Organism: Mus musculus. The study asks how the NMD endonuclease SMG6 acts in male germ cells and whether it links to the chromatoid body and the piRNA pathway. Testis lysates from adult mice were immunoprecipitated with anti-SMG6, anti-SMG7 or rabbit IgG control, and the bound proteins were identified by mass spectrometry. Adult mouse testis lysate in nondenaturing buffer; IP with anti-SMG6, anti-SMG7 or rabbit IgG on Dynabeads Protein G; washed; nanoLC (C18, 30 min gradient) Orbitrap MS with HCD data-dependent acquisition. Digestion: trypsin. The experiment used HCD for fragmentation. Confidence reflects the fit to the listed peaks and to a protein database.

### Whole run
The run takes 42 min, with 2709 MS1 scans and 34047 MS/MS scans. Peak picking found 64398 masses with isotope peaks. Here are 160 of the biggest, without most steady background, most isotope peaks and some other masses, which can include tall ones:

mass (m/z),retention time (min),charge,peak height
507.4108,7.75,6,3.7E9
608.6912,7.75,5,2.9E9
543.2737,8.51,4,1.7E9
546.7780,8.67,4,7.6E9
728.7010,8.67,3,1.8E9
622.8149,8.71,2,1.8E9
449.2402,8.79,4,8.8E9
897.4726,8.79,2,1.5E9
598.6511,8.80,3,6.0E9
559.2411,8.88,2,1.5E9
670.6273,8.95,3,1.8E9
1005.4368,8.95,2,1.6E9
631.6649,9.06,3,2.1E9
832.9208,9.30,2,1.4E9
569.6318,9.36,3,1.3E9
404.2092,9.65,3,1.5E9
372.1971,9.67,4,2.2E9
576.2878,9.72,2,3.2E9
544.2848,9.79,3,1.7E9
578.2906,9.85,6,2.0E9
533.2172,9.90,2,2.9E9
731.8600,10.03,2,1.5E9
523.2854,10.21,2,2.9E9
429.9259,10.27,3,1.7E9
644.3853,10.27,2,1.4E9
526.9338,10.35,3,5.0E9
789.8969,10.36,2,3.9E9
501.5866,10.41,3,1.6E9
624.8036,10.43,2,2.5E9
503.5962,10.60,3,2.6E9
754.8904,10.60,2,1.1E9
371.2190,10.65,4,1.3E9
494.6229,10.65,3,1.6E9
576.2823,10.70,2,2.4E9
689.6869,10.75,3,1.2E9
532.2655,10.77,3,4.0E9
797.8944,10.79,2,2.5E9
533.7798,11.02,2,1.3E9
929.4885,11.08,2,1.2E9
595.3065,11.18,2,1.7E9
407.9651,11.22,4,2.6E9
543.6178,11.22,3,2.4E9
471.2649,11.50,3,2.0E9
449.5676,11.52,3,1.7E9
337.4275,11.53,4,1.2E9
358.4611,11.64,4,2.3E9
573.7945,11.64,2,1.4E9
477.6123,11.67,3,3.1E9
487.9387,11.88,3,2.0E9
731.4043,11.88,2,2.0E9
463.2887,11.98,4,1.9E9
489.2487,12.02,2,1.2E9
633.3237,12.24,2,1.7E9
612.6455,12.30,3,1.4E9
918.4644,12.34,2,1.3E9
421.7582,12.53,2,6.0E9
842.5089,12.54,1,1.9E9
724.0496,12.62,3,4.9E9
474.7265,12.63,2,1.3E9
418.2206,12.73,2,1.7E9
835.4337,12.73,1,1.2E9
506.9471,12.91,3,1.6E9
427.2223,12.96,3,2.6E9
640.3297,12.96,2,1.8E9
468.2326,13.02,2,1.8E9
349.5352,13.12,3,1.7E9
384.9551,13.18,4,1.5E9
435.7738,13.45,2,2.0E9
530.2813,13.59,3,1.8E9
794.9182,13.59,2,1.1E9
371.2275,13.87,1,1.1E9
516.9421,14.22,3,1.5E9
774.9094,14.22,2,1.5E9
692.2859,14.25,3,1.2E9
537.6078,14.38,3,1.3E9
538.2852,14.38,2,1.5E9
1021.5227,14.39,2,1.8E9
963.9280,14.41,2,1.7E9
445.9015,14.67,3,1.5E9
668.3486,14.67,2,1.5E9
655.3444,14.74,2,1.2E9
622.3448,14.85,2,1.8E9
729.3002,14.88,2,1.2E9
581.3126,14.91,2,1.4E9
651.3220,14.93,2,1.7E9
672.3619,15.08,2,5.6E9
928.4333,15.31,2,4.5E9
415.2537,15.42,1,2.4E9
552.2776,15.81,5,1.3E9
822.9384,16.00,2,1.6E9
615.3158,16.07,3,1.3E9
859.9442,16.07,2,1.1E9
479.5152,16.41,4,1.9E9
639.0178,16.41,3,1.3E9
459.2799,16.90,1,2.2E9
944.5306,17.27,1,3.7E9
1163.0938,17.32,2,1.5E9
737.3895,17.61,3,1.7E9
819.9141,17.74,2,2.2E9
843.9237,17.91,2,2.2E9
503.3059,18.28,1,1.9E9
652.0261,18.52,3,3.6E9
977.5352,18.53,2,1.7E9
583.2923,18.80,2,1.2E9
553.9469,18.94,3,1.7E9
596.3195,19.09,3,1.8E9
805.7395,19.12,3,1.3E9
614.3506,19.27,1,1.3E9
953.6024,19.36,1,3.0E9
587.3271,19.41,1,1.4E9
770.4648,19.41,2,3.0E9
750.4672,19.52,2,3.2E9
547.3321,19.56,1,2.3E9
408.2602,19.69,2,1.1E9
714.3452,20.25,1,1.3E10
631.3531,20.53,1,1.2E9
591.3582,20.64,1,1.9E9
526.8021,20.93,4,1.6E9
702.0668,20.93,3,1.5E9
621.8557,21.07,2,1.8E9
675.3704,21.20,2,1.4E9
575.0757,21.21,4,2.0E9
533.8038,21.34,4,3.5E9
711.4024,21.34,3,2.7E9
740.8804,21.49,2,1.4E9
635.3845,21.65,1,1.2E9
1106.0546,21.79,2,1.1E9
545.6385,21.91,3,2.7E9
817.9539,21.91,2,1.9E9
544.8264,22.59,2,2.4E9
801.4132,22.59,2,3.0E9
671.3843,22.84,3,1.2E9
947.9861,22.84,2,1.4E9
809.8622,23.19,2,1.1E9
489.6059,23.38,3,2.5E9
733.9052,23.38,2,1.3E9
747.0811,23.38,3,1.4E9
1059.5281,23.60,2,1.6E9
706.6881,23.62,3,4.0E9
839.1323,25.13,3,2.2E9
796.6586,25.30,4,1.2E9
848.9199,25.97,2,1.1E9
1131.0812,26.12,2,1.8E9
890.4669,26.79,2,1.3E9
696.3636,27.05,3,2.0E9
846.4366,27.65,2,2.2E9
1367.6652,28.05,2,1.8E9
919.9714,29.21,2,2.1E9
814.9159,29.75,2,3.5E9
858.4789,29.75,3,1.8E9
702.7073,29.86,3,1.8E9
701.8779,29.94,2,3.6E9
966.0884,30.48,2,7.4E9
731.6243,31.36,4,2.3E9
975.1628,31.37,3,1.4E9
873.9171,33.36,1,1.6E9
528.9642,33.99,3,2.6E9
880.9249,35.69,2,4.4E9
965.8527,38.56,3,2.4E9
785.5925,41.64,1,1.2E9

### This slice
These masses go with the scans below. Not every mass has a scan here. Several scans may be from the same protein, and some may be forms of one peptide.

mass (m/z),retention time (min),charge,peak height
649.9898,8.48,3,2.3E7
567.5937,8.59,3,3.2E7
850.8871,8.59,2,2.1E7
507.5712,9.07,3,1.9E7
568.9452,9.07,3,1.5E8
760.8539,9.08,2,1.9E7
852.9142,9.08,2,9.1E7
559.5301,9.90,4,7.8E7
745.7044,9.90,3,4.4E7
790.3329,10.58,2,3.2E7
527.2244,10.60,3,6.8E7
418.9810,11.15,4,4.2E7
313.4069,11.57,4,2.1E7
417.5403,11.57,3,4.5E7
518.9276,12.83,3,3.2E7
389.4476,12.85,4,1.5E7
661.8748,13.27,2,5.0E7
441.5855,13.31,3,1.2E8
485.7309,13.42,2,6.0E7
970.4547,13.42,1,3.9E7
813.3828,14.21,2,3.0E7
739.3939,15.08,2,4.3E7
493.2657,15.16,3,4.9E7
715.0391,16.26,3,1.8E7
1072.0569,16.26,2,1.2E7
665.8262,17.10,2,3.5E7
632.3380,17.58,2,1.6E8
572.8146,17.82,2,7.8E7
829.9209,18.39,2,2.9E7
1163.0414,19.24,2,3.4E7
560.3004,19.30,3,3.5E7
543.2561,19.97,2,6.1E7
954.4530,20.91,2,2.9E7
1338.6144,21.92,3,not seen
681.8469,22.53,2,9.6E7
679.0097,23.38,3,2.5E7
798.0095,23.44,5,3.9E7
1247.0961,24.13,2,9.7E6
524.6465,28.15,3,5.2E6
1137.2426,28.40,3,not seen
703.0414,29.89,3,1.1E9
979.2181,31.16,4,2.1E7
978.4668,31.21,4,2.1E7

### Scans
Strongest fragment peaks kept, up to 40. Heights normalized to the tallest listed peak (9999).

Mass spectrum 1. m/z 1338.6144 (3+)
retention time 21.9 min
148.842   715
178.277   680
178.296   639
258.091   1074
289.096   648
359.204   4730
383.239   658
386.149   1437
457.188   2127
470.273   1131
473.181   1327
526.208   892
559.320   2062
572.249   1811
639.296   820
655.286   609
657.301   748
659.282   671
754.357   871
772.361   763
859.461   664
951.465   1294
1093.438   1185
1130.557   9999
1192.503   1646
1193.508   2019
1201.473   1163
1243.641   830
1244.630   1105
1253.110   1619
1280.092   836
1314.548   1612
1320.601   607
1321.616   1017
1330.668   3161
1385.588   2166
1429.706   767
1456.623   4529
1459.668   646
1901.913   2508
Peak assignments: 359.204 y3 +PSR; 559.320 y5 +SL; 1130.557 y10; 1243.641 y11 +L; 1330.668 y12 +S; 1901.913 y17; 951.465 y17 2+; 1201.473 b11; 1314.548 b12 +L; 1385.588 b13 +A; 1456.623 b14 +A; 258.091 int(PC[Carbamidomethyl]); 289.096 int(C[Carbamidomethyl]Q); 386.149 int(PC[Carbamidomethyl]Q); 457.188 int(APC[Carbamidomethyl]Q); 473.181 int(PSC[Carbamidomethyl]Q); 572.249 int(PSC[Carbamidomethyl]QV); 657.301 int(PC[Carbamidomethyl]QASL); 659.282 int(PSC[Carbamidomethyl]QVS)
Proposed sequence: SC[Carbamidomethyl]QEMAASHQALAAPC[Carbamidomethyl]QASLPSC[Carbamidomethyl]QVSLPSC[Carbamidomethyl]QVSLPSR
Probability correct: 0.90
Protein: PAS domain containing repressor 1 (Pasd1, J9JI72)

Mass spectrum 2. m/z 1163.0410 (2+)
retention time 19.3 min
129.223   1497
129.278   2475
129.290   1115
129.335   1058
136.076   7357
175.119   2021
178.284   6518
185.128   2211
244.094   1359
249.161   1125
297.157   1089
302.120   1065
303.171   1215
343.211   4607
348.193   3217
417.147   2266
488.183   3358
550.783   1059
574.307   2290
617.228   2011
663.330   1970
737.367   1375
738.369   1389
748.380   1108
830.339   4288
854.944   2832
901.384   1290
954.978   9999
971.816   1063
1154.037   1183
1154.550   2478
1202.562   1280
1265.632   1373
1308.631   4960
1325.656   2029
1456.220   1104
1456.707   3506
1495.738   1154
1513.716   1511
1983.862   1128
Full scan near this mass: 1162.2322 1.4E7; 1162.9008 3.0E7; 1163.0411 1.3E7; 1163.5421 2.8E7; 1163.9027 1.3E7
Peak assignments: 175.119 y1 +R; 343.211 y3 +PA; 1325.656 y12; 663.330 y12 2+; 1495.738 y14 +AV; 748.380 y14 2+; 854.944 y16 2+ +NV; 954.978 y18 2+ +AE; 302.120 b2 +[Acetyl]-MQ; 417.147 b3 +D; 488.183 b4 +A; 617.228 b5 +E; 830.339 b7 +NV; 901.384 b8 +A; 1308.631 y12-NH3; 1154.037 precursor-H2O 2+; 1154.550 precursor-NH3 2+; 244.094 int(QD)
Proposed sequence: [Acetyl]-MQDAENVAVPEAAEERAEPAR
Probability correct: 0.90
Protein: Eukaryotic translation initiation factor 3 subunit B (Eif3b, Q8JZQ9)

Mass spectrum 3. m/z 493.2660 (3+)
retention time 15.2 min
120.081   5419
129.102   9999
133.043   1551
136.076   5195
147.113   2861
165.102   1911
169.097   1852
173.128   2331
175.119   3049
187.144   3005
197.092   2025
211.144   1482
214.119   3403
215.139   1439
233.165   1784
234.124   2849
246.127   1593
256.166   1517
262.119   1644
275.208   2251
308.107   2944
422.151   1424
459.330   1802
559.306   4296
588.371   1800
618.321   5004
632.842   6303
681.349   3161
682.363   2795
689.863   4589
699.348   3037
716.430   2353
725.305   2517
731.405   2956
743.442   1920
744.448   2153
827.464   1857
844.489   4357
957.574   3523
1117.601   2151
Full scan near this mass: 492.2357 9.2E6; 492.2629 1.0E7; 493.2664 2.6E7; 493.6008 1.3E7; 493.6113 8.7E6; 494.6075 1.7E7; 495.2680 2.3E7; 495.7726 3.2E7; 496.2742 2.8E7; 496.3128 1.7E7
Peak assignments: 147.113 y1 +K; 275.208 y2 +K; 459.330 y4 +AL; 588.371 y5 +E; 716.430 y6 +Q; 844.489 y7 +Q; 957.574 y8 +I; 1117.601 y9 +C[Carbamidomethyl]; 559.306 y9 2+; 632.842 y10 2+ +F; 689.863 y11 2+ +N; 214.119 b2 +VN; 129.102 y1-H2O; 827.464 y7-NH3; 681.349 y11-NH3 2+; 197.092 b2-NH3; 234.124 int(NF-CO); 262.119 int(NF); 308.107 int(FC[Carbamidomethyl]); 422.151 int(NFC[Carbamidomethyl]); 120.081 Imm-F; 133.043 Imm-C(cam)
Proposed sequence: VNFC[Carbamidomethyl]IQQEALKK
Probability correct: 0.99
Protein: Synaptonemal complex protein 2 (Sycp2, Q9CUU3)

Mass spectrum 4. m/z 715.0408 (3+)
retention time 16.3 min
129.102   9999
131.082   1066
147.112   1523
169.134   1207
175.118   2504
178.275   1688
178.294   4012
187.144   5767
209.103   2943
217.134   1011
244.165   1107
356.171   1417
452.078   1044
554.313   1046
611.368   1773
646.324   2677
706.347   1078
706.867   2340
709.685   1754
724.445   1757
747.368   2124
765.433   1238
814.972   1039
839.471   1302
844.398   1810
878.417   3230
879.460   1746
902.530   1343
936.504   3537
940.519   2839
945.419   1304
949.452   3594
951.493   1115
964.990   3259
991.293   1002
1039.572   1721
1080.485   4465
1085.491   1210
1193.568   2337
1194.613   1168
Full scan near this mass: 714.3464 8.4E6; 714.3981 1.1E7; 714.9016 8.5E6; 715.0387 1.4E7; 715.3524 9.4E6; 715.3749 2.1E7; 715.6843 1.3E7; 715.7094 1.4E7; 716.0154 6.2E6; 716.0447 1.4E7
Peak assignments: 175.118 y1 +R; 646.324 y6; 747.368 y7 +T; 878.417 y8 +M; 949.452 y9 +A; 1080.485 y10 +M; 1193.568 y11 +L; 844.398 y15 2+; 964.990 y17 2+ +KL; 187.144 a2
Proposed sequence: TLKLTQQHLMAMTSQAQGR
Probability correct: 0.99
Protein: Synaptonemal complex protein 2 (Sycp2, Q9CUU3)
Apparently also in the isolation window: KPTDGASSSNC[Carbamidomethyl]VTDISHLVR, charge 3, m/z 715.35; its peaks: 724.445 y6; 839.471 y7; 940.519 y8; 945.419 b10

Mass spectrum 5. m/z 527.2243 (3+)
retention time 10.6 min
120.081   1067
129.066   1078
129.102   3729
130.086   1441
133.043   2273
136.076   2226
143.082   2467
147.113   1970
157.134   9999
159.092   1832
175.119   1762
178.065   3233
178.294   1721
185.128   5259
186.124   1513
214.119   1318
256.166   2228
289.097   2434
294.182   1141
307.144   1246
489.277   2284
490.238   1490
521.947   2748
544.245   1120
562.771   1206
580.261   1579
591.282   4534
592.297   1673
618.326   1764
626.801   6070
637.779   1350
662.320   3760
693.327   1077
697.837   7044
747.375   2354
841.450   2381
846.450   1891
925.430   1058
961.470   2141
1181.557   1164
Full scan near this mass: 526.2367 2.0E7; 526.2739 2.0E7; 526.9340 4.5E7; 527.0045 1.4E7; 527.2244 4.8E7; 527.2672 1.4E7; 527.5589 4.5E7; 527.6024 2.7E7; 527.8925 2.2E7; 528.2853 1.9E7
Peak assignments: 147.113 y1 +K; 294.182 y2 +F; 289.097 b2 +C[Carbamidomethyl]Q; 129.102 y1-H2O; 130.086 y1-NH3; 544.245 y9-H2O 2+; 637.779 y10-NH3 2+; 133.043 a1; 120.081 Imm-F; 159.092 Imm-W
Proposed sequence: C[Carbamidomethyl]QWENSDQHTFK
Probability correct: 0.90
Protein: Synaptonemal complex protein 2 (Sycp2, Q9CUU3)
Apparently also in the isolation window: ALAAAGYDVEKNNSR, charge 3, m/z 526.93; its peaks: 175.119 y1; 185.128 b2; 256.166 b3; 490.238 y4; 618.326 b7; 747.375 y6; 961.470 y8; 1181.557 y10

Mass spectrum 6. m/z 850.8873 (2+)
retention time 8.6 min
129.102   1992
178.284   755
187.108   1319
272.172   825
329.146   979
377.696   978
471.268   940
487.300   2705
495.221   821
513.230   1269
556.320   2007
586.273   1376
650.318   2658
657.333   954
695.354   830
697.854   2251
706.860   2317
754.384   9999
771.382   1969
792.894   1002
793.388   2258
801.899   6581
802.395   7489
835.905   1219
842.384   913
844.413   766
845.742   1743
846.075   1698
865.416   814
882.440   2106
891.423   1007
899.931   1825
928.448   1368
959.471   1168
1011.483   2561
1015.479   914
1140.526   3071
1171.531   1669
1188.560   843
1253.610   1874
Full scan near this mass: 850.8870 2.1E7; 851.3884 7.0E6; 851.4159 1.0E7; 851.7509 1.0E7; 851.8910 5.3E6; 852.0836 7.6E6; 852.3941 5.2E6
Peak assignments: 487.300 y4; 793.388 y13 2+; 329.146 b3 +DVN; 129.102 y1-H2O; 556.320 y5-H3PO4; 959.471 y8-H3PO4; 513.230 b5-H2O; 187.108 a2; 801.899 precursor-H3PO4 2+; 842.384 precursor-NH3 2+; 802.395 precursor-H3PO4 2+ isotope
Proposed sequence: DVNTTIC[Carbamidomethyl]DKS[Phospho]PSRK
Probability correct: 0.90
Protein: Synaptonemal complex protein 2 (Sycp2, Q9CUU3)

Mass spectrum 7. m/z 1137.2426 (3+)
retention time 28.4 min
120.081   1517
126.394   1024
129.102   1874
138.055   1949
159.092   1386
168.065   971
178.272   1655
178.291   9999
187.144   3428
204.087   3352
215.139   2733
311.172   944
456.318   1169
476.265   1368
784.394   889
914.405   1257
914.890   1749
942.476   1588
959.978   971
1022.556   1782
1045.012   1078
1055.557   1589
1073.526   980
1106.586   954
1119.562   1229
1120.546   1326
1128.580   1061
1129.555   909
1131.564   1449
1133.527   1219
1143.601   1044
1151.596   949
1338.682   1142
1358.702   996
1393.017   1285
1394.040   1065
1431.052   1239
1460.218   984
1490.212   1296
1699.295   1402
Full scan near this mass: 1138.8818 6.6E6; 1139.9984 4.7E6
Peak assignments: 456.318 y4; 942.476 y9; 1055.557 y10 +L; 1133.527 y20 2+; 129.102 y1-H2O; 1045.012 y19-NH3 2+; 120.081 Imm-F
Proposed sequence: LKATVVNVTSEC[Carbamidomethyl]PLDDVYNFSLNGADEPVIK selected as M+2
Probability correct: 0.55
Protein: Synaptonemal complex protein 2 (Sycp2, Q9CUU3), if the peptide is right

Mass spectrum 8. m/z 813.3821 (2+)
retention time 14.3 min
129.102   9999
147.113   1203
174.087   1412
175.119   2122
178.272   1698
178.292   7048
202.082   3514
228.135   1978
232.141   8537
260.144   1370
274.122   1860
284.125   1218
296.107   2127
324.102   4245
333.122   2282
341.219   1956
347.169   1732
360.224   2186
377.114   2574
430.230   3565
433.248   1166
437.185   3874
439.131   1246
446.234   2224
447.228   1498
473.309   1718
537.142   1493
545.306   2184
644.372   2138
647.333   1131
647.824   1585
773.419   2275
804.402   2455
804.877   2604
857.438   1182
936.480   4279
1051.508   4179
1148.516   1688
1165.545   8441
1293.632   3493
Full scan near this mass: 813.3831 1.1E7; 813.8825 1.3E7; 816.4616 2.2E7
Peak assignments: 175.119 y1 +R; 232.141 y2 +G; 347.169 y3 +D; 446.234 y4 +V; 545.306 y5 +V; 644.372 y6 +V; 773.419 y7 +E; 936.480 y8 +Y; 1051.508 y9 +D; 1165.545 y10 +N; 1293.632 y11 +K; 647.333 y11 2+; 202.082 b2 +NS; 333.122 b3 +M; 1148.516 y10-NH3; 174.087 a2; 804.877 precursor-NH3 2+; 260.144 int(MK)
Proposed sequence: NSMKNDYEVVVDGR
Probability correct: 0.99
Protein: Synaptonemal complex protein 2 (Sycp2, Q9CUU3)

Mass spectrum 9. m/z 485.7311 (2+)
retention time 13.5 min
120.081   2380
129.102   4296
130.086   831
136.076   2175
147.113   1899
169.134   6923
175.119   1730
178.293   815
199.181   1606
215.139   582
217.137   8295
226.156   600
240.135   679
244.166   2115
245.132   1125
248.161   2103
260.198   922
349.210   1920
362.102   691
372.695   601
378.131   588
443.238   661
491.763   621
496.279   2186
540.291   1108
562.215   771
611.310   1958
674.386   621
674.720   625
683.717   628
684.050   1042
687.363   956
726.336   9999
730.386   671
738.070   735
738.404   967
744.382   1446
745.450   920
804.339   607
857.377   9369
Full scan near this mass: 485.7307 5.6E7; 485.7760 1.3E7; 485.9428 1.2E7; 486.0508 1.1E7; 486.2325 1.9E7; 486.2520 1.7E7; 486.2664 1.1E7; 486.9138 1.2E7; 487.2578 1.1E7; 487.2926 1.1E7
Peak assignments: 147.113 y1 +K; 248.161 y2 +T; 349.210 y3 +T; 496.279 y4 +F; 611.310 y5 +D; 726.336 y6 +D; 857.377 y7 +M; 245.132 b2 +IM; 129.102 y1-H2O; 130.086 y1-NH3; 217.137 a2; 362.102 int(MDD); 378.131 int(DDF); 120.081 Imm-F
Proposed sequence: IMDDFTTK
Probability correct: 0.99
Protein: Synaptonemal complex protein 2 (Sycp2, Q9CUU3)

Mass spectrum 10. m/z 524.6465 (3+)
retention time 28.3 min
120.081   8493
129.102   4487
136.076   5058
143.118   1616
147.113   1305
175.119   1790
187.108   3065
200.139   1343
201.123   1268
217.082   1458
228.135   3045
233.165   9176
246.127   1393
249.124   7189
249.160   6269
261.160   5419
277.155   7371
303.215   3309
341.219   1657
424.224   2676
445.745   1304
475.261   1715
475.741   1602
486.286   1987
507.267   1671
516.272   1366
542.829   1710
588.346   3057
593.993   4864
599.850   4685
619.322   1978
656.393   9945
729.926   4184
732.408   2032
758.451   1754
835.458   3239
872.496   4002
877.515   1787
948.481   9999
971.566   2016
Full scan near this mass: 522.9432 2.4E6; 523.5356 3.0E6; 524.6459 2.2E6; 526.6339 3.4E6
Peak assignments: 175.119 y1 +R; 303.215 y2 +K; 475.261 y4 +GD; 588.346 y5 +L; 758.451 y7 +GI; 872.496 y8 +N; 971.566 y9 +V; 486.286 y9 2+; 542.829 y10 2+ +L; 599.850 y11 2+ +N; 656.393 y12 2+ +L; 729.926 y13 2+ +F; 261.160 b2 +IF; 233.165 a2; 200.139 int(LN-CO); 228.135 int(LN); 341.219 int(LNL); 120.081 Imm-F
Proposed sequence: IFLNLVNGILGDKR
Probability correct: 0.99
Protein: Synaptonemal complex protein 2 (Sycp2, Q9CUU3)

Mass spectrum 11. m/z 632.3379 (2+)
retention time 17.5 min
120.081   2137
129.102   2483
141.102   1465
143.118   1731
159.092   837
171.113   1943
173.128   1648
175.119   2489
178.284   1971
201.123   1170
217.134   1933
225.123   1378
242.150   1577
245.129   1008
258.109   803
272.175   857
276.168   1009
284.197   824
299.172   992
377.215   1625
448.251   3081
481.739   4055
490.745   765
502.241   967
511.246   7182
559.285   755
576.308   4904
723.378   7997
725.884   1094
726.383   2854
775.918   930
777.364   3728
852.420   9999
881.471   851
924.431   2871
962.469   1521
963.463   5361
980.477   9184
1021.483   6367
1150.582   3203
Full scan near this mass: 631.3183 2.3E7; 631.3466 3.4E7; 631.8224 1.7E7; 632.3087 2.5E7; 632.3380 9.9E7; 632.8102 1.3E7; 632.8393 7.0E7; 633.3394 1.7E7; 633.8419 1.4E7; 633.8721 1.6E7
Peak assignments: 175.119 y1 +R; 276.168 y2 +T; 377.215 y3 +T; 448.251 y4 +A; 576.308 y5 +Q; 723.378 y6 +F; 852.420 y7 +E; 980.477 y8 +Q; 490.745 y8 2+; 1150.582 y10 +GI; 171.113 b2 +LG; 284.197 b3 +I; 559.285 y5-NH3; 962.469 y8-H2O; 481.739 y8-H2O 2+; 143.118 a2; 242.150 int(IQ); 258.109 int(QE); 299.172 int(GIQ); 120.081 Imm-F
Proposed sequence: LGIQEFQATTR
Probability correct: 0.99
Protein: Synaptonemal complex protein 2 (Sycp2, Q9CUU3)

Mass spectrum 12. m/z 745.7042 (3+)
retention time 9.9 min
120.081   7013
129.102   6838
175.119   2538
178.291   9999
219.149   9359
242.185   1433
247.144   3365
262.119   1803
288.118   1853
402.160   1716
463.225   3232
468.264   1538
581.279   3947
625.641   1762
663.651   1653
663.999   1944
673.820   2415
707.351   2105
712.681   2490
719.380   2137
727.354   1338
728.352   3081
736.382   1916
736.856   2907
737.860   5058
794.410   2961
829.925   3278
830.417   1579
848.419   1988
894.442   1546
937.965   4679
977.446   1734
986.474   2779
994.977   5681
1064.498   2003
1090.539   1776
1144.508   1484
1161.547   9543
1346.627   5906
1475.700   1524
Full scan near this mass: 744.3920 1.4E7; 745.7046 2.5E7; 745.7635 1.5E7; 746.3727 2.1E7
Peak assignments: 175.119 y1 +R; 463.225 y4 +NSS; 719.380 y6 +QK; 848.419 y7 +E; 1064.498 y9 +SE; 1161.547 y10 +P; 581.279 y10 2+; 1346.627 y12 +GQ; 673.820 y12 2+; 737.860 y13 2+ +K; 794.410 y14 2+ +L; 829.925 y15 2+ +A; 894.442 y16 2+ +E; 937.965 y17 2+ +S; 625.641 y17 3+; 994.977 y18 2+ +N; 712.681 y19 3+ +F; 247.144 b2 +VF; 830.417 y7-H2O; 1144.508 y10-NH3; 986.474 y18-NH3 2+; 219.149 a2; 242.185 int(LK); 262.119 int(FN); 288.118 int(SEA); 402.160 int(NSEA); 120.081 Imm-F
Proposed sequence: VFNSEALKGQPSEEQKNSSR
Probability correct: 0.99
Protein: Synaptonemal complex protein 2 (Sycp2, Q9CUU3)

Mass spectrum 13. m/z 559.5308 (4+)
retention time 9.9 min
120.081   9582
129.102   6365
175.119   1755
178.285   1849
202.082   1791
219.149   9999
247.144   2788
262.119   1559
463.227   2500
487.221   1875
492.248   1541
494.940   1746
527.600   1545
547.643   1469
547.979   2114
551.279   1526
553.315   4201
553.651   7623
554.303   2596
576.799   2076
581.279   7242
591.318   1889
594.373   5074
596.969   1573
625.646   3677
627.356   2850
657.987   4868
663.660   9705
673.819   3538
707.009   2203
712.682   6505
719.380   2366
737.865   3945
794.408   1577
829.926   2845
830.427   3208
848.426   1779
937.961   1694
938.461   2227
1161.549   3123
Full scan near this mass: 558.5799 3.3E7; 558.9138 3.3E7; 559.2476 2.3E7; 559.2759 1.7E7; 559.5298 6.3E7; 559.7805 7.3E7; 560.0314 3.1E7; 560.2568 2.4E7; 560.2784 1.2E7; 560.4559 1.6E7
The same neutral mass as scan 12, at another charge and at about the same time. Recurring here: scan 12's y10 2+, y12 2+, y13 2+, y14 2+, y15 2+, y17 2+, y17 3+ and y19 3+.
Peak assignments: 175.119 y1 +R; 463.227 y4 +NSS; 591.318 y5 +K; 719.380 y6 +Q; 848.426 y7 +E; 1161.549 y10 +PSE; 581.279 y10 2+; 673.819 y12 2+ +GQ; 737.865 y13 2+ +K; 492.248 y13 3+; 794.408 y14 2+ +L; 829.926 y15 2+ +A; 937.961 y17 2+ +SE; 625.646 y17 3+; 663.660 y18 3+ +N; 712.682 y19 3+ +F; 247.144 b2 +VF; 219.149 a2; 202.082 int(NS); 262.119 int(FN); 120.081 Imm-F; 830.427 y15 2+ isotope; 938.461 y17 2+ isotope
Proposed sequence: VFNSEALKGQPSEEQKNSSR
Probability correct: 0.99
Protein: Synaptonemal complex protein 2 (Sycp2, Q9CUU3)

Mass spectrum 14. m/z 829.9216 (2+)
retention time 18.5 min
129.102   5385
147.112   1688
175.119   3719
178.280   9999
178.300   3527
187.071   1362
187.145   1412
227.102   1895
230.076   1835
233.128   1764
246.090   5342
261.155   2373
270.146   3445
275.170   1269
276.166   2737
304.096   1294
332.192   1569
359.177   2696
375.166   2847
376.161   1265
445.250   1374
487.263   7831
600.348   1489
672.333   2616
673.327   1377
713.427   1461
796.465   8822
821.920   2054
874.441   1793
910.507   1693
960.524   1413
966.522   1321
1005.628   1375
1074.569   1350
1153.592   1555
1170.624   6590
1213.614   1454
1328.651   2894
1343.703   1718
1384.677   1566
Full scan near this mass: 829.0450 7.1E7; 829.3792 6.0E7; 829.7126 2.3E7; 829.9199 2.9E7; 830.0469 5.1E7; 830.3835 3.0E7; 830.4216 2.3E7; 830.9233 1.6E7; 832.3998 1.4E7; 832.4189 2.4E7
Peak assignments: 147.112 y1 +K; 261.155 y2 +N; 332.192 y3 +A; 672.333 y6 +PQD; 246.090 b2 +MN; 359.177 b3 +L; 874.441 b7; 129.102 y1-H2O
Proposed sequence: MNLMLDRIPQDANK
Probability correct: 0.99
Protein: Synaptonemal complex protein 2 (Sycp2, Q9CUU3)

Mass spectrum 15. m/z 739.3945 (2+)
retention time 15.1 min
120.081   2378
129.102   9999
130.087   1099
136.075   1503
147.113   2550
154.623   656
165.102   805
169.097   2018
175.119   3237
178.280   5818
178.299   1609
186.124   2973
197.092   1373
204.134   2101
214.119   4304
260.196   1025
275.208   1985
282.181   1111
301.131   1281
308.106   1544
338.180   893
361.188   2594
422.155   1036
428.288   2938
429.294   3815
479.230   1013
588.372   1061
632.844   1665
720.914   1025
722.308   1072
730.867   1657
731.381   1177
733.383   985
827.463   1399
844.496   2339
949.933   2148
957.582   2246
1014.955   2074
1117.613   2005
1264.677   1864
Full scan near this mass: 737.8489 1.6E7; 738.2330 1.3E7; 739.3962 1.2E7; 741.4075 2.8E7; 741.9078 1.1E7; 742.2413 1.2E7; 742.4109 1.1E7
Same neutral mass as scan 3, in a different charge state and at about the same time. The peaks in common include that scan's b2, y1, y2, y5, y7, y8, y9 and y10 2+.
Peak assignments: 147.113 y1 +K; 275.208 y2 +K; 588.372 y5 +EAL; 844.496 y7 +QQ; 957.582 y8 +I; 1117.613 y9 +C[Carbamidomethyl]; 1264.677 y10 +F; 632.844 y10 2+; 214.119 b2 +VN; 361.188 b3 +F; 129.102 y1-H2O; 130.087 y1-NH3; 827.463 y7-NH3; 197.092 b2-NH3; 186.124 a2; 120.081 Imm-F
Proposed sequence: VNFC[Carbamidomethyl]IQQEALKK
Probability correct: 0.99
Protein: Synaptonemal complex protein 2 (Sycp2, Q9CUU3)

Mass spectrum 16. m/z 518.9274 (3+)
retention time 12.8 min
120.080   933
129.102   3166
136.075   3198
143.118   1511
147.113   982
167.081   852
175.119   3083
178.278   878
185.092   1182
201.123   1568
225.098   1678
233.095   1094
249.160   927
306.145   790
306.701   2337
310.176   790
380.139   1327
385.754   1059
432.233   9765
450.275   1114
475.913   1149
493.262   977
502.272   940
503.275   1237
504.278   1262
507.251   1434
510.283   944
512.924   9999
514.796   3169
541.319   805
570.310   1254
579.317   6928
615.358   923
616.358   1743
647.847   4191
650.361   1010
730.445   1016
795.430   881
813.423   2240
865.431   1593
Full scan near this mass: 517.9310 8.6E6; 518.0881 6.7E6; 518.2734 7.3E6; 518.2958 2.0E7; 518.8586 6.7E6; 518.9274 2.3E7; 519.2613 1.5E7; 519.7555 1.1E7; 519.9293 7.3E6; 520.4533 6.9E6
Peak assignments: 175.119 y1 +R; 385.754 y6 2+; 450.275 y7 2+ +E; 514.796 y8 2+ +E; 579.317 y9 2+ +E; 647.847 y10 2+ +H; 432.233 y10 3+; 475.913 y11 3+ +M; 541.319 y4-NH3; 570.310 y9-H2O 2+; 380.139 b3-H2O; 233.095 a2; 512.924 precursor-H2O 3+
Proposed sequence: EMHEEEVLNIRR
Probability correct: 0.99
Protein: Synaptonemal complex protein 2 (Sycp2, Q9CUU3)

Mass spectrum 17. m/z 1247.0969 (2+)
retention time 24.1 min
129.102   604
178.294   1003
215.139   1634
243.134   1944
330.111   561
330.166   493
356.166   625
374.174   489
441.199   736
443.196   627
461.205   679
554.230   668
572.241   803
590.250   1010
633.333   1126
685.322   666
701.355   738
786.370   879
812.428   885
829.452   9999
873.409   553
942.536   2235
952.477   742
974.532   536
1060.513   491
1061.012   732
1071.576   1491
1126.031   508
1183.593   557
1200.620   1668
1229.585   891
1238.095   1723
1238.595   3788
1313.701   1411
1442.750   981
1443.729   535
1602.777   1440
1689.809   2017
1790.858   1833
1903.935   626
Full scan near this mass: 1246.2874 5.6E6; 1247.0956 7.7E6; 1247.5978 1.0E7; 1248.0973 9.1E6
Peak assignments: 633.333 y5; 829.452 y7 +PV; 942.536 y8 +I; 1071.576 y9 +E; 1200.620 y10 +E; 1313.701 y11 +L; 1442.750 y12 +E; 1602.777 y13 +C[Carbamidomethyl]; 1689.809 y14 +S; 1790.858 y15 +T; 1903.935 y16 +L; 952.477 y16 2+; 1060.513 y18 2+ +SE; 1126.031 y19 2+ +M; 243.134 b2 +EL; 374.174 b3 +M; 461.205 b4 +S; 590.250 b5 +E; 129.102 y1-H2O; 812.428 y7-NH3; 1183.593 y10-NH3; 356.166 b3-H2O; 443.196 b4-H2O; 572.241 b5-H2O; 685.322 b6-H2O; 786.370 b7-H2O; 873.409 b8-H2O; 215.139 a2; 1238.095 precursor-H2O 2+; 330.166 int(SEL); 1061.012 y18 2+ isotope; 1238.595 precursor-H2O 2+ isotope
Proposed sequence: ELMSELTSC[Carbamidomethyl]ELEEIPVRENSK
Probability correct: 0.99
Protein: Synaptonemal complex protein 2 (Sycp2, Q9CUU3)

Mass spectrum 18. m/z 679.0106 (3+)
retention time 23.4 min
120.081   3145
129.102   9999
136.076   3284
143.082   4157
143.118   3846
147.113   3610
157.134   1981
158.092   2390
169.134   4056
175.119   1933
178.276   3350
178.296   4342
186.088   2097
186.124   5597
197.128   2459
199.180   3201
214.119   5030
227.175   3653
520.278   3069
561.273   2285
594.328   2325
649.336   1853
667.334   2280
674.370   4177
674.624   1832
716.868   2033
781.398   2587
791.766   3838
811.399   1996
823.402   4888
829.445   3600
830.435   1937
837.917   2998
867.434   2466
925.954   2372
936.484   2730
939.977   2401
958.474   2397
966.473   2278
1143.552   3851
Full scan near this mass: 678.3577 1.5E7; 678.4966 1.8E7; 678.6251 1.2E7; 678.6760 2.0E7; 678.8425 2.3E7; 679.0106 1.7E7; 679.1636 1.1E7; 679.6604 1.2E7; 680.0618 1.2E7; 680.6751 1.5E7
Peak assignments: 175.119 y1 +R; 829.445 y7; 867.434 y14 2+; 158.092 y1-NH3; 958.474 y16-H2O 2+; 120.081 Imm-F
Proposed sequence: TSIFWNDVKDPVSIEER
Probability correct: 0.55
Protein: Eukaryotic translation initiation factor 3 subunit B (Eif3b, Q8JZQ9), if the peptide is right

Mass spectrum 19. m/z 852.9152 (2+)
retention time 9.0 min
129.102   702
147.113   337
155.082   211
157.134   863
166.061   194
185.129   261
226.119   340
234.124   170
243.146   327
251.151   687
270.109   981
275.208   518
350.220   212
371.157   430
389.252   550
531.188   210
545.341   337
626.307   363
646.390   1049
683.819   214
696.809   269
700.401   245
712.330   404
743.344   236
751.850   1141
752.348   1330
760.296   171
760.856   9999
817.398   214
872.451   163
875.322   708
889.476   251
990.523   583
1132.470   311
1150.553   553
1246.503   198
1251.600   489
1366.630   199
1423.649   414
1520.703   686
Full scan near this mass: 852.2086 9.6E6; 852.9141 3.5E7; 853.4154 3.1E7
Peak assignments: 147.113 y1 +K; 275.208 y2 +K; 389.252 y3 +N; 545.341 y5 +GV; 646.390 y6 +T; 889.476 y8 +QD; 990.523 y9 +T; 1150.553 y10 +C[Carbamidomethyl]; 1251.600 y11 +T; 626.307 y11 2+; 1366.630 y12 +D; 683.819 y12 2+; 1423.649 y13 +G; 712.330 y13 2+; 1520.703 y14 +P; 760.856 y14 2+; 817.398 y15 2+ +L; 185.129 b2 +AL; 129.102 y1-H2O; 872.451 y8-NH3; 751.850 y14-H2O 2+; 752.348 y14-NH3 2+; 157.134 a2; 155.082 int(PG); 243.146 int(NK); 270.109 int(PGD); 371.157 int(PGDT); 531.188 int(PGDTC[Carbamidomethyl])
Proposed sequence: ALPGDTC[Carbamidomethyl]TQDTGVNKK
Probability correct: 0.99
Protein: Synaptonemal complex protein 2 (Sycp2, Q9CUU3)

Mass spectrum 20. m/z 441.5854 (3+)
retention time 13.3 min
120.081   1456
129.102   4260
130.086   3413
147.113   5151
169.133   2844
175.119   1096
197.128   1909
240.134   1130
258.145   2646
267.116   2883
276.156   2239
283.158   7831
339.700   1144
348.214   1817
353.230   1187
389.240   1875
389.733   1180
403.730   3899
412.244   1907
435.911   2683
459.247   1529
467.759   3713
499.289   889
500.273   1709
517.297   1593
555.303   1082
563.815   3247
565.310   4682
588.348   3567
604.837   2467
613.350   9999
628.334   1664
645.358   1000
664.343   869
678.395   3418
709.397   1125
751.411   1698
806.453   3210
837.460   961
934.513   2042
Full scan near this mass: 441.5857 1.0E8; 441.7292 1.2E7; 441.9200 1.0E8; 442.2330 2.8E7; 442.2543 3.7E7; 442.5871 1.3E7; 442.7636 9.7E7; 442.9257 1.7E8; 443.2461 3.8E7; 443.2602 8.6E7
Peak assignments: 147.113 y1 +K; 276.156 y2 +E; 389.240 y3 +L; 517.297 y4 +Q; 645.358 y5 +Q; 563.815 y9 2+; 613.350 y10 2+ +V; 197.128 b2 +PV; 353.230 b3 +R; 565.310 b5 +PD; 283.158 b5 2+; 678.395 b6 +L; 339.700 b6 2+; 806.453 b7 +Q; 403.730 b7 2+; 934.513 b8 +Q; 467.759 b8 2+; 129.102 y1-H2O; 130.086 y1-NH3; 258.145 y2-H2O; 499.289 y4-H2O; 500.273 y4-NH3; 628.334 y5-NH3; 555.303 y9-NH3 2+; 604.837 y10-NH3 2+; 459.247 b8-NH3 2+; 169.133 a2; 435.911 precursor-NH3 3+
Proposed sequence: PVRPDLQQLEK
Probability correct: 0.99
Protein: Synaptonemal complex protein 2 (Sycp2, Q9CUU3)

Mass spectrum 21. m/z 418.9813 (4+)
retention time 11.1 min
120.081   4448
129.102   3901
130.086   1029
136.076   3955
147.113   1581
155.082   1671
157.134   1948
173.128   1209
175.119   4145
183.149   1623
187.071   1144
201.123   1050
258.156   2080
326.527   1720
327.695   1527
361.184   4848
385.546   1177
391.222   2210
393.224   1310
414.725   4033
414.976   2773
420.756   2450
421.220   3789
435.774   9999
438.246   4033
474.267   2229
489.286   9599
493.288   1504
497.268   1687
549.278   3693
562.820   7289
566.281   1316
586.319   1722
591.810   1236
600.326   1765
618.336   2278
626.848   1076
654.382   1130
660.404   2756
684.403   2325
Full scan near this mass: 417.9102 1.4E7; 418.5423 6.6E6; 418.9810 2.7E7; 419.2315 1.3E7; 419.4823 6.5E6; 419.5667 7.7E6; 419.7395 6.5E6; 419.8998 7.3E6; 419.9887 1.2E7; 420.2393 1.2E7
Peak assignments: 175.119 y1 +R; 361.184 y3 +GE; 474.267 y4 +L; 684.403 y6 +PL; 420.756 y7 2+ +R; 489.286 y8 2+ +H; 326.527 y8 3+; 562.820 y9 2+ +F; 626.848 y10 2+ +Q; 258.156 b2 +RT; 421.220 b3 +Y; 549.278 b4 +Q; 600.326 b9 2+; 438.246 b10 3+ +L; 618.336 y10-NH3 2+; 591.810 b9-NH3 2+; 393.224 a3; 414.725 precursor-NH3 4+; 187.071 int(GE); 391.222 int(HRP); 120.081 Imm-F; 136.076 Imm-Y; 414.976 precursor-NH3 4+ isotope
Proposed sequence: RTYQFHRPLLGER
Probability correct: 0.99
Protein: PAS domain containing repressor 1 (Pasd1, J9JI72)

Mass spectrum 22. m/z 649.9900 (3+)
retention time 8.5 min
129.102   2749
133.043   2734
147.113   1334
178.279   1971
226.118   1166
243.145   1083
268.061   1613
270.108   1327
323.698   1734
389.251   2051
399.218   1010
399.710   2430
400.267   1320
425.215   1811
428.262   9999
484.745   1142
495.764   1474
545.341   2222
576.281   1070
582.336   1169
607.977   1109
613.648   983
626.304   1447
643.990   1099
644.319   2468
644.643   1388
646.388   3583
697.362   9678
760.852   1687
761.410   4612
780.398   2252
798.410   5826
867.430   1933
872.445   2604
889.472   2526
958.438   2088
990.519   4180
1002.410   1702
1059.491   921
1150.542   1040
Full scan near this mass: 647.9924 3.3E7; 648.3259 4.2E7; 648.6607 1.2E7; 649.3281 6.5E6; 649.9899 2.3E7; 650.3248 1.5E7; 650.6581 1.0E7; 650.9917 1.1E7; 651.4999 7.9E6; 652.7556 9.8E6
Compared with scan 19, this peptide measures about 243.13 Da heavier. The peaks in common include scan 19's y3, y5, y6, y8, y9, y10, y11 2+ and y14 2+. Moved by the same mass: scan 19's b2 to 428.262 (b4 here).
Peak assignments: 147.113 y1 +K; 389.251 y3 +NK; 545.341 y5 +GV; 646.388 y6 +T; 323.698 y6 2+; 761.410 y7 +D; 889.472 y8 +Q; 990.519 y9 +T; 495.764 y9 2+; 1150.542 y10 +C[Carbamidomethyl]; 626.304 y11 2+ +T; 760.852 y14 2+ +PGD; 428.262 b4; 582.336 b6 +PG; 697.362 b7 +D; 798.410 b8 +T; 399.710 b8 2+; 958.438 b9 +C[Carbamidomethyl]; 1059.491 b10 +T; 129.102 y1-H2O; 872.445 y8-NH3; 780.398 b8-H2O; 400.267 a4; 643.990 precursor-H2O 3+; 644.319 precursor-NH3 3+; 243.145 int(NK); 270.108 int(PGD); 133.043 Imm-C(cam)
Proposed sequence: SRALPGDTC[Carbamidomethyl]TQDTGVNKK
Probability correct: 0.99
Protein: Synaptonemal complex protein 2 (Sycp2, Q9CUU3)

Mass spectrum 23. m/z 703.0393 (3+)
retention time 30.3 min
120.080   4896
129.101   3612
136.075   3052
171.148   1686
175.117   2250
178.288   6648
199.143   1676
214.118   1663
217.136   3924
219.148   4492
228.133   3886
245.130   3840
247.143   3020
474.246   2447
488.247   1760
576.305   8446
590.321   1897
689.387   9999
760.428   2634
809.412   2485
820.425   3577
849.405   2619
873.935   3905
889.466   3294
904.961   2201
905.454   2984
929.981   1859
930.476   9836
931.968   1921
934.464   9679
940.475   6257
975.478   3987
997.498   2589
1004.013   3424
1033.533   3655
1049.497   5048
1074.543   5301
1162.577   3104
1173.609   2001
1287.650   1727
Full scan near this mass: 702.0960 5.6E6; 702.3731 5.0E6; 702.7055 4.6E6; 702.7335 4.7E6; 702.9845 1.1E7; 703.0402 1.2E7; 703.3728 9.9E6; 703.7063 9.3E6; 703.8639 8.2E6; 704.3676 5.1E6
Peak assignments: 175.117 y1 +R; 576.305 y5; 689.387 y6 +L; 820.425 y7 +M; 934.464 y8 +N; 1033.533 y9 +V; 904.961 y15 2+; 940.475 y16 2+ +A; 997.498 y17 2+ +N; 228.133 b2 +LN; 975.478 b8; 488.247 b8 2+; 1074.543 b9 +V; 1173.609 b10 +V; 1287.650 b11 +N; 931.968 y16-NH3 2+; 171.148 int(VV-CO); 199.143 int(VV); 214.118 int(VN); 217.136 int(ML-CO); 245.130 int(ML); 136.075 Imm-Y
Proposed sequence: LNAYEREVVVNMLNSLSR
Probability correct: 0.99
Protein: Sperm microtubule inner protein 6 (SPMIP6, Q2MH31)

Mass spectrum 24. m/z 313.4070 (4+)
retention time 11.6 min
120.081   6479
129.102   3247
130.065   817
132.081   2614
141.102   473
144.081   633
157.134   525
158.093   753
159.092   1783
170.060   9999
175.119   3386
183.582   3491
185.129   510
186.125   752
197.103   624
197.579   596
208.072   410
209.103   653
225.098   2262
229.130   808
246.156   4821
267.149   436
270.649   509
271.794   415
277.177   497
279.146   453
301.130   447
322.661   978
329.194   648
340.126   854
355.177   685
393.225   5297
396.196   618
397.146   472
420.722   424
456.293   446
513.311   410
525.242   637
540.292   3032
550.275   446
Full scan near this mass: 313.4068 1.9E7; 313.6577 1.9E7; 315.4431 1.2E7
Peak assignments: 175.119 y1 +R; 246.156 y2 +A; 393.225 y3 +F; 540.292 y4 +F; 270.649 y4 2+; 420.722 y7 2+ +DGK; 158.093 y1-NH3; 229.130 y2-NH3; 186.125 int(GK); 197.103 int(SH-CO); 225.098 int(SH); 340.126 int(SHD); 397.146 int(SHDG); 120.081 Imm-F; 159.092 Imm-W
Proposed sequence: WSHDGKFFAR
Probability correct: 0.99
Protein: Eukaryotic translation initiation factor 3 subunit B (Eif3b, Q8JZQ9)

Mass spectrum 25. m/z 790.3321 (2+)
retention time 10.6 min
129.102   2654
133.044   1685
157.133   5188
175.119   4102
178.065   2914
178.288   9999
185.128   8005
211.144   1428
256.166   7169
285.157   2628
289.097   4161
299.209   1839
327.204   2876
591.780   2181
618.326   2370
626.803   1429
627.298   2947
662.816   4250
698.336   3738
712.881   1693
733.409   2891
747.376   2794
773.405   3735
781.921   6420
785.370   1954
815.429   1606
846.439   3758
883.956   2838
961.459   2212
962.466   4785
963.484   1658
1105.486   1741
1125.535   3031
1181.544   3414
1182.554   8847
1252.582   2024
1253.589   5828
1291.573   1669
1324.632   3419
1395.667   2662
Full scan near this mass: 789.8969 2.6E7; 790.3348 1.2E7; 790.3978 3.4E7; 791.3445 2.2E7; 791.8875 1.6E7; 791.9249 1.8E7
Peak assignments: 1105.486 y9; 1291.573 y10 +W; 289.097 b2 +C[Carbamidomethyl]Q; 129.102 y1-H2O; 133.044 a1
Proposed sequence: C[Carbamidomethyl]QWENSDQHTFK
Probability correct: 0.60
Protein: Synaptonemal complex protein 2 (Sycp2, Q9CUU3), if the peptide is right
Apparently also in the isolation window: ALAAAGYDVEKNNSR, charge 2, m/z 789.90; its peaks: 175.119 y1; 185.128 b2; 256.166 b3; 327.204 b4; 618.326 b7; 747.376 y6; 846.439 y7; 961.459 b10

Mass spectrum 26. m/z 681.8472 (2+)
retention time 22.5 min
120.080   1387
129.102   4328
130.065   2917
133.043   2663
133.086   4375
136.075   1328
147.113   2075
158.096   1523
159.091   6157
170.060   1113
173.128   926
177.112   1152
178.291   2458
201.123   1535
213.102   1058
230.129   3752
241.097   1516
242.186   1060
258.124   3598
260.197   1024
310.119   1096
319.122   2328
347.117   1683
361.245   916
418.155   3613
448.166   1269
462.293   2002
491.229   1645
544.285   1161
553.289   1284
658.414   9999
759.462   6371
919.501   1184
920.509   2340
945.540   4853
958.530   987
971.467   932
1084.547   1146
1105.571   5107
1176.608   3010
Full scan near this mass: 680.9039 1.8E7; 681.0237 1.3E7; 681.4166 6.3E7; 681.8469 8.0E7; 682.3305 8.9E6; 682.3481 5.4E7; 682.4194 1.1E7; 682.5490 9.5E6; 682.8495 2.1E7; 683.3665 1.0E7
Peak assignments: 147.113 y1 +K; 260.197 y2 +I; 361.245 y3 +T; 462.293 y4 +T; 658.414 y6 +PV; 759.462 y7 +T; 945.540 y8 +W; 1105.571 y9 +C[Carbamidomethyl]; 553.289 y9 2+; 1176.608 y10 +A; 258.124 b2 +WA; 418.155 b3 +C[Carbamidomethyl]; 129.102 y1-H2O; 242.186 y2-H2O; 544.285 y9-H2O 2+; 230.129 a2; 173.128 int(VT-CO); 201.123 int(VT); 319.122 int(C[Carbamidomethyl]W-CO); 347.117 int(C[Carbamidomethyl]W); 448.166 int(C[Carbamidomethyl]WT); 133.043 Imm-C(cam); 159.091 Imm-W
Proposed sequence: WAC[Carbamidomethyl]WTPVTTIK
Probability correct: 0.99
Protein: Synaptonemal complex protein 2 (Sycp2, Q9CUU3)

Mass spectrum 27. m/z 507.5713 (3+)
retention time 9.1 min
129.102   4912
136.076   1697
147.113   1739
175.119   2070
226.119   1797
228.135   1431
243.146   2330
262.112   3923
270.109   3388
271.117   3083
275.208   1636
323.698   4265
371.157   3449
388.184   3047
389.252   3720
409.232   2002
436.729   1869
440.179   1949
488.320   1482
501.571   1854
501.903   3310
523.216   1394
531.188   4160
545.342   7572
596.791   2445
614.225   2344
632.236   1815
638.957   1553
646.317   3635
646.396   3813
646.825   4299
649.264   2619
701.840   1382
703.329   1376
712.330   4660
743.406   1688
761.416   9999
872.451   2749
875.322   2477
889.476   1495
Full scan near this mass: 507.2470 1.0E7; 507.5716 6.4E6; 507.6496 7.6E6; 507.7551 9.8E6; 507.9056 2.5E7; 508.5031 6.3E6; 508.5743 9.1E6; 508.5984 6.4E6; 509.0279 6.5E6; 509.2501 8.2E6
Relative to scan 19, this peptide measures about 184.12 Da lighter. The two peak together, so the shorter may have broken off the longer in the ion source. Recurring here: scan 19's y1, y2, y3, y5, y6, y8 and y13 2+.
Peak assignments: 147.113 y1 +K; 275.208 y2 +K; 389.252 y3 +N; 488.320 y4 +V; 545.342 y5 +G; 646.396 y6 +T; 323.698 y6 2+; 761.416 y7 +D; 889.476 y8 +Q; 712.330 y13 2+; 270.109 b3 +PGD; 371.157 b4 +T; 531.188 b5 +C[Carbamidomethyl]; 632.236 b6 +T; 875.322 b8 +QD; 129.102 y1-H2O; 743.406 y7-H2O; 872.451 y8-NH3; 436.729 y8-NH3 2+; 703.329 y13-H2O 2+; 614.225 b6-H2O; 501.571 precursor-H2O 3+; 501.903 precursor-NH3 3+; 243.146 int(NK)
Proposed sequence: PGDTC[Carbamidomethyl]TQDTGVNKK
Probability correct: 0.99
Protein: Synaptonemal complex protein 2 (Sycp2, Q9CUU3)

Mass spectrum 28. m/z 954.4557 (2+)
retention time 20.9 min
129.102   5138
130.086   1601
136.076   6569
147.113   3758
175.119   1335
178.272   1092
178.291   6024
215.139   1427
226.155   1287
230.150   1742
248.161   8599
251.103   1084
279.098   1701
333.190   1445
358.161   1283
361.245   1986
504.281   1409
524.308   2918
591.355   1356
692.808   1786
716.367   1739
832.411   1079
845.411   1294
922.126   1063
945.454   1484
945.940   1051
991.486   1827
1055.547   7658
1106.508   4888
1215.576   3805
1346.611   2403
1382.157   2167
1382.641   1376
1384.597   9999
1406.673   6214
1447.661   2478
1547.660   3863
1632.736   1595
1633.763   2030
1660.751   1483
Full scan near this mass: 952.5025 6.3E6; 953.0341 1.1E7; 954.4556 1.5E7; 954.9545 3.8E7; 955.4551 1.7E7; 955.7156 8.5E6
Peak assignments: 147.113 y1 +K; 248.161 y2 +T; 361.245 y3 +I; 524.308 y4 +Y; 215.139 b2 +IT; 991.486 b8; 1106.508 b9 +D; 1384.597 b11 +YD; 692.808 b11 2+; 1547.660 b12 +Y; 1660.751 b13 +I; 129.102 y1-H2O; 130.086 y1-NH3; 230.150 y2-H2O; 845.411 b7-H2O; 945.454 precursor-H2O 2+; 945.940 precursor-NH3 2+; 251.103 int(DY-CO); 279.098 int(DY); 136.076 Imm-Y
Proposed sequence: ITERDFTQDYDYITK
Probability correct: 0.99
Protein: Synaptonemal complex protein 2 (Sycp2, Q9CUU3)

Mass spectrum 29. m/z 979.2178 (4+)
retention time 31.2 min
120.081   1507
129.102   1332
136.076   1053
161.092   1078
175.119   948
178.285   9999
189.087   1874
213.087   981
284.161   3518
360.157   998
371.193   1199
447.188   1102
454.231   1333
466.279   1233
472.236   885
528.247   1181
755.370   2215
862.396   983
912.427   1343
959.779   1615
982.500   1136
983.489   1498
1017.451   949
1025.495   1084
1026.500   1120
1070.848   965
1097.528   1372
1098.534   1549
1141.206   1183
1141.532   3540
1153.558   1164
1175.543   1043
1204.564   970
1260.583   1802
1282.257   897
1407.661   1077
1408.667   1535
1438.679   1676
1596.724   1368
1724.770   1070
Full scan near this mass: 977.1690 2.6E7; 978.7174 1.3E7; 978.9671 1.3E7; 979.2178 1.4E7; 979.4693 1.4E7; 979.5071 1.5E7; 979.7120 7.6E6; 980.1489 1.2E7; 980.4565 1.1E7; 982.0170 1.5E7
Peak assignments: 175.119 y1 +R; 466.279 y3 +YK; 755.370 y6 +SSD; 982.500 y8 +NI; 1097.528 y9 +D; 1260.583 y10 +Y; 1407.661 y11 +F; 862.396 y15 2+; 1175.543 y20 2+; 1438.679 y24 2+; 1141.206 y29 3+; 189.087 b2 +TS; 284.161 b3-H2O; 371.193 b4-H2O; 472.236 b5-H2O; 161.092 a2; 213.087 int(PD); 360.157 int(PDF); 447.188 int(PDFS); 120.081 Imm-F; 136.076 Imm-Y; 1098.534 y9 isotope; 1141.532 y29 3+ isotope; 1408.667 y11 isotope
Proposed sequence: TSLSTPDFSVPKDWQQELQGAGMFYDNISSDYKR selected as M+3
Probability correct: 0.90
Protein: Synaptonemal complex protein 2 (Sycp2, Q9CUU3)

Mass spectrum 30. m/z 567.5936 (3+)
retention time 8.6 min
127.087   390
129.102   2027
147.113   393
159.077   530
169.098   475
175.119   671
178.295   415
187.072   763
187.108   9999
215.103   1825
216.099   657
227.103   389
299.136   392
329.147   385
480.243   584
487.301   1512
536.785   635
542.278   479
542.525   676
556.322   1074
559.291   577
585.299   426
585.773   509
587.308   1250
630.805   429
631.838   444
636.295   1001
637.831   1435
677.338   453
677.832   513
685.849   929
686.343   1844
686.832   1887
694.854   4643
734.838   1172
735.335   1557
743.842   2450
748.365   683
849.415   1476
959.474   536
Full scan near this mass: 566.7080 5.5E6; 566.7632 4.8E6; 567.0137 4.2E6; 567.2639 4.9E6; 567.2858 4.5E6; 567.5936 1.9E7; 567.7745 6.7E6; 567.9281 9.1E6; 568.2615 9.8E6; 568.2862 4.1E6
Peak assignments: 147.113 y1 +K; 487.301 y4 +PSR; 585.773 y9 2+; 636.295 y10 2+ +T; 743.842 y12 2+ +NT; 215.103 b2 +DV; 329.147 b3 +N; 129.102 y1-H2O; 556.322 y5-H3PO4; 959.474 y8-H3PO4; 480.243 y8-H3PO4 2+; 536.785 y9-H3PO4 2+; 587.308 y10-H3PO4 2+; 637.831 y11-H3PO4 2+; 694.854 y12-H3PO4 2+; 734.838 y12-H2O 2+; 735.335 y12-NH3 2+; 187.108 a2; 216.099 int(NT)
Proposed sequence: DVNTTIC[Carbamidomethyl]DKS[Phospho]PSRK
Probability correct: 0.98
Protein: Synaptonemal complex protein 2 (Sycp2, Q9CUU3)

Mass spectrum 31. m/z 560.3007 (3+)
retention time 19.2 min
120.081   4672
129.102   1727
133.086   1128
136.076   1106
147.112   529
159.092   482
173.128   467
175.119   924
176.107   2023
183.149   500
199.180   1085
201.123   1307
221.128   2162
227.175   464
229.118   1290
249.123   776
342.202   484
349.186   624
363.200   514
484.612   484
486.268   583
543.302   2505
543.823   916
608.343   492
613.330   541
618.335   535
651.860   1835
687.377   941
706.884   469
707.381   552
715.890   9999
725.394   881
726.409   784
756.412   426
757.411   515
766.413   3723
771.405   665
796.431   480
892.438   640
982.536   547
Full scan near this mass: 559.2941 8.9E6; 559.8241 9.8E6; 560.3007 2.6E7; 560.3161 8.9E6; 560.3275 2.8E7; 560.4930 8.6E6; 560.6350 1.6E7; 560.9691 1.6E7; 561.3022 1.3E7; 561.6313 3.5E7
Peak assignments: 175.119 y1 +R; 543.823 y9 2+; 608.343 y10 2+ +E; 651.860 y11 2+ +S; 687.377 y12 2+ +A; 715.890 y13 2+ +G; 766.413 y14 2+ +T; 249.123 b2 +FT; 756.412 y6-NH3; 706.884 y13-H2O 2+; 707.381 y13-NH3 2+; 757.411 y14-H2O 2+; 221.128 a2; 173.128 int(SL-CO); 199.180 int(LI-CO); 201.123 int(SL); 227.175 int(LI); 120.081 Imm-F
Proposed sequence: FTGASESLINQISRR
Probability correct: 0.99
Protein: Synaptonemal complex protein 2 (Sycp2, Q9CUU3)

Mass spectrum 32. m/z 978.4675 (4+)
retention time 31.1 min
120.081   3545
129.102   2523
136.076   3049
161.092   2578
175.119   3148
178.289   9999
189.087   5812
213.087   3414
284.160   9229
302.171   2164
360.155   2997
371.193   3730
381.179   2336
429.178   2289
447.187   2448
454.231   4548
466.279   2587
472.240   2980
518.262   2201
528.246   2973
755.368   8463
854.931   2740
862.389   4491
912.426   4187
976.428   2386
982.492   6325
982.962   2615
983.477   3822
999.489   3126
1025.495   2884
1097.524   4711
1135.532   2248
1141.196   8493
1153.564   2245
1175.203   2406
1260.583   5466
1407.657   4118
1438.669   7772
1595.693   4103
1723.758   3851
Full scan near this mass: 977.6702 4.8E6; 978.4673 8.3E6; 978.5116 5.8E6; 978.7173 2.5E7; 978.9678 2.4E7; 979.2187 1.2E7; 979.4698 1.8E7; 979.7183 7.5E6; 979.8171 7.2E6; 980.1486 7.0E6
Peak assignments: 175.119 y1 +R; 466.279 y3 +YK; 755.368 y6 +SSD; 982.492 y8 +NI; 1097.524 y9 +D; 1260.583 y10 +Y; 1407.657 y11 +F; 1723.758 y15; 862.389 y15 2+; 982.962 y17 2+ +LQ; 1438.669 y24 2+; 1141.196 y29 3+; 189.087 b2 +TS; 302.171 b3 +L; 284.160 b3-H2O; 371.193 b4-H2O; 472.240 b5-H2O; 161.092 a2; 213.087 int(PD); 360.155 int(PDF); 447.187 int(PDFS); 120.081 Imm-F; 136.076 Imm-Y
Proposed sequence: TSLSTPDFSVPKDWQQELQGAGMFYDNISSDYKR
Probability correct: 0.90
Protein: Synaptonemal complex protein 2 (Sycp2, Q9CUU3)

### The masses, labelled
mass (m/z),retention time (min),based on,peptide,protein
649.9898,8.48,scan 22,SRALPGDTC[Carbamidomethyl]TQDTGVNKK,Sycp2
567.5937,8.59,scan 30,DVNTTIC[Carbamidomethyl]DKS[Phospho]PSRK,Sycp2
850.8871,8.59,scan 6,DVNTTIC[Carbamidomethyl]DKS[Phospho]PSRK,Sycp2
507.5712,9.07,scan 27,PGDTC[Carbamidomethyl]TQDTGVNKK,Sycp2
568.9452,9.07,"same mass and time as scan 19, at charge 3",ALPGDTC[Carbamidomethyl]TQDTGVNKK,Sycp2
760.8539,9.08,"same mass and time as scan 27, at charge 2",PGDTC[Carbamidomethyl]TQDTGVNKK,Sycp2
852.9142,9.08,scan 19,ALPGDTC[Carbamidomethyl]TQDTGVNKK,Sycp2
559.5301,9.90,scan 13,VFNSEALKGQPSEEQKNSSR,Sycp2
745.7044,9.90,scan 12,VFNSEALKGQPSEEQKNSSR,Sycp2
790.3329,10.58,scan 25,C[Carbamidomethyl]QWENSDQHTFK (uncertain),"Sycp2, if the peptide is right"
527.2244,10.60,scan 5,C[Carbamidomethyl]QWENSDQHTFK,Sycp2
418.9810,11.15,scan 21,RTYQFHRPLLGER,Pasd1
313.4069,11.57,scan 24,WSHDGKFFAR,Eif3b
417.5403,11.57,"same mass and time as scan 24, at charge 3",WSHDGKFFAR,Eif3b
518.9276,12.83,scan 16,EMHEEEVLNIRR,Sycp2
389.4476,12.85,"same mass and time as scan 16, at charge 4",EMHEEEVLNIRR,Sycp2
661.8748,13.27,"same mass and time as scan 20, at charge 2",PVRPDLQQLEK,Sycp2
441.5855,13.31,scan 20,PVRPDLQQLEK,Sycp2
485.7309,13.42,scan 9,IMDDFTTK,Sycp2
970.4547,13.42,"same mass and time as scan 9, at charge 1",IMDDFTTK,Sycp2
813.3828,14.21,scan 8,NSMKNDYEVVVDGR,Sycp2
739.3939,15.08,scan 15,VNFC[Carbamidomethyl]IQQEALKK,Sycp2
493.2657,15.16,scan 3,VNFC[Carbamidomethyl]IQQEALKK,Sycp2
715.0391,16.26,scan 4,TLKLTQQHLMAMTSQAQGR,Sycp2
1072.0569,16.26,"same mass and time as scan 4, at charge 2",TLKLTQQHLMAMTSQAQGR,Sycp2
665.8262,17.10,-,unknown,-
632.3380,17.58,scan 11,LGIQEFQATTR,Sycp2
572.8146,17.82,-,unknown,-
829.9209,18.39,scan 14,MNLMLDRIPQDANK,Sycp2
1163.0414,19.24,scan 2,[Acetyl]-MQDAENVAVPEAAEERAEPAR,Eif3b
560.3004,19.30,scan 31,FTGASESLINQISRR,Sycp2
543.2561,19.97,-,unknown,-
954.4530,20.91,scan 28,ITERDFTQDYDYITK,Sycp2
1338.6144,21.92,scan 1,SC[Carbamidomethyl]QEMAASHQALAAPC[Carbamidomethyl]QASLPSC[Carbamidomethyl]QVSLPSC[Carbamidomethyl]QVSLPSR,Pasd1
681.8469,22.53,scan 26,WAC[Carbamidomethyl]WTPVTTIK,Sycp2
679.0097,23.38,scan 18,TSIFWNDVKDPVSIEER (uncertain),"Eif3b, if the peptide is right"
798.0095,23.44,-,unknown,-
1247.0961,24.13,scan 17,ELMSELTSC[Carbamidomethyl]ELEEIPVRENSK,Sycp2
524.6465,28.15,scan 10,IFLNLVNGILGDKR,Sycp2
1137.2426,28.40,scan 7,LKATVVNVTSEC[Carbamidomethyl]PLDDVYNFSLNGADEPVIK selected as M+2 (uncertain),"Sycp2, if the peptide is right"
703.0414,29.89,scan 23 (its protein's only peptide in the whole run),LNAYEREVVVNMLNSLSR,SPMIP6 (rests on one peptide)
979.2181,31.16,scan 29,TSLSTPDFSVPKDWQQELQGAGMFYDNISSDYKR selected as M+3,Sycp2
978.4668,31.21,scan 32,TSLSTPDFSVPKDWQQELQGAGMFYDNISSDYKR,Sycp2

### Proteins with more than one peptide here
- Scans 1 and 21: 2 peptides of PAS domain containing repressor 1 (Pasd1, J9JI72). These scans cover residues 493-505 and 632-668 of its 758 residues.
- Scans 2 and 24: 2 peptides of Eukaryotic translation initiation factor 3 subunit B (Eif3b, Q8JZQ9). These scans cover residues 1-21 and 420-429 of its 803 residues. Scan 18 may belong here too.
- Scans 3, 4, 5, 6, 8, 9, 10, 11, 12, 13, 14, 15, 16, 17, 19, 20, 22, 26, 27, 28, 29, 30, 31 and 32: 20 peptides of Synaptonemal complex protein 2 (Sycp2, Q9CUU3). These scans cover residues 2-12, 164-189, 263-276, 604-614, 621-638, 732-745, 756-776, 780-794, 866-876, 975-988, 1049-1068, 1100-1114, 1297-1342, 1350-1376 and 1475-1486 of its 1500 residues. Scans 7 and 25 may belong here too.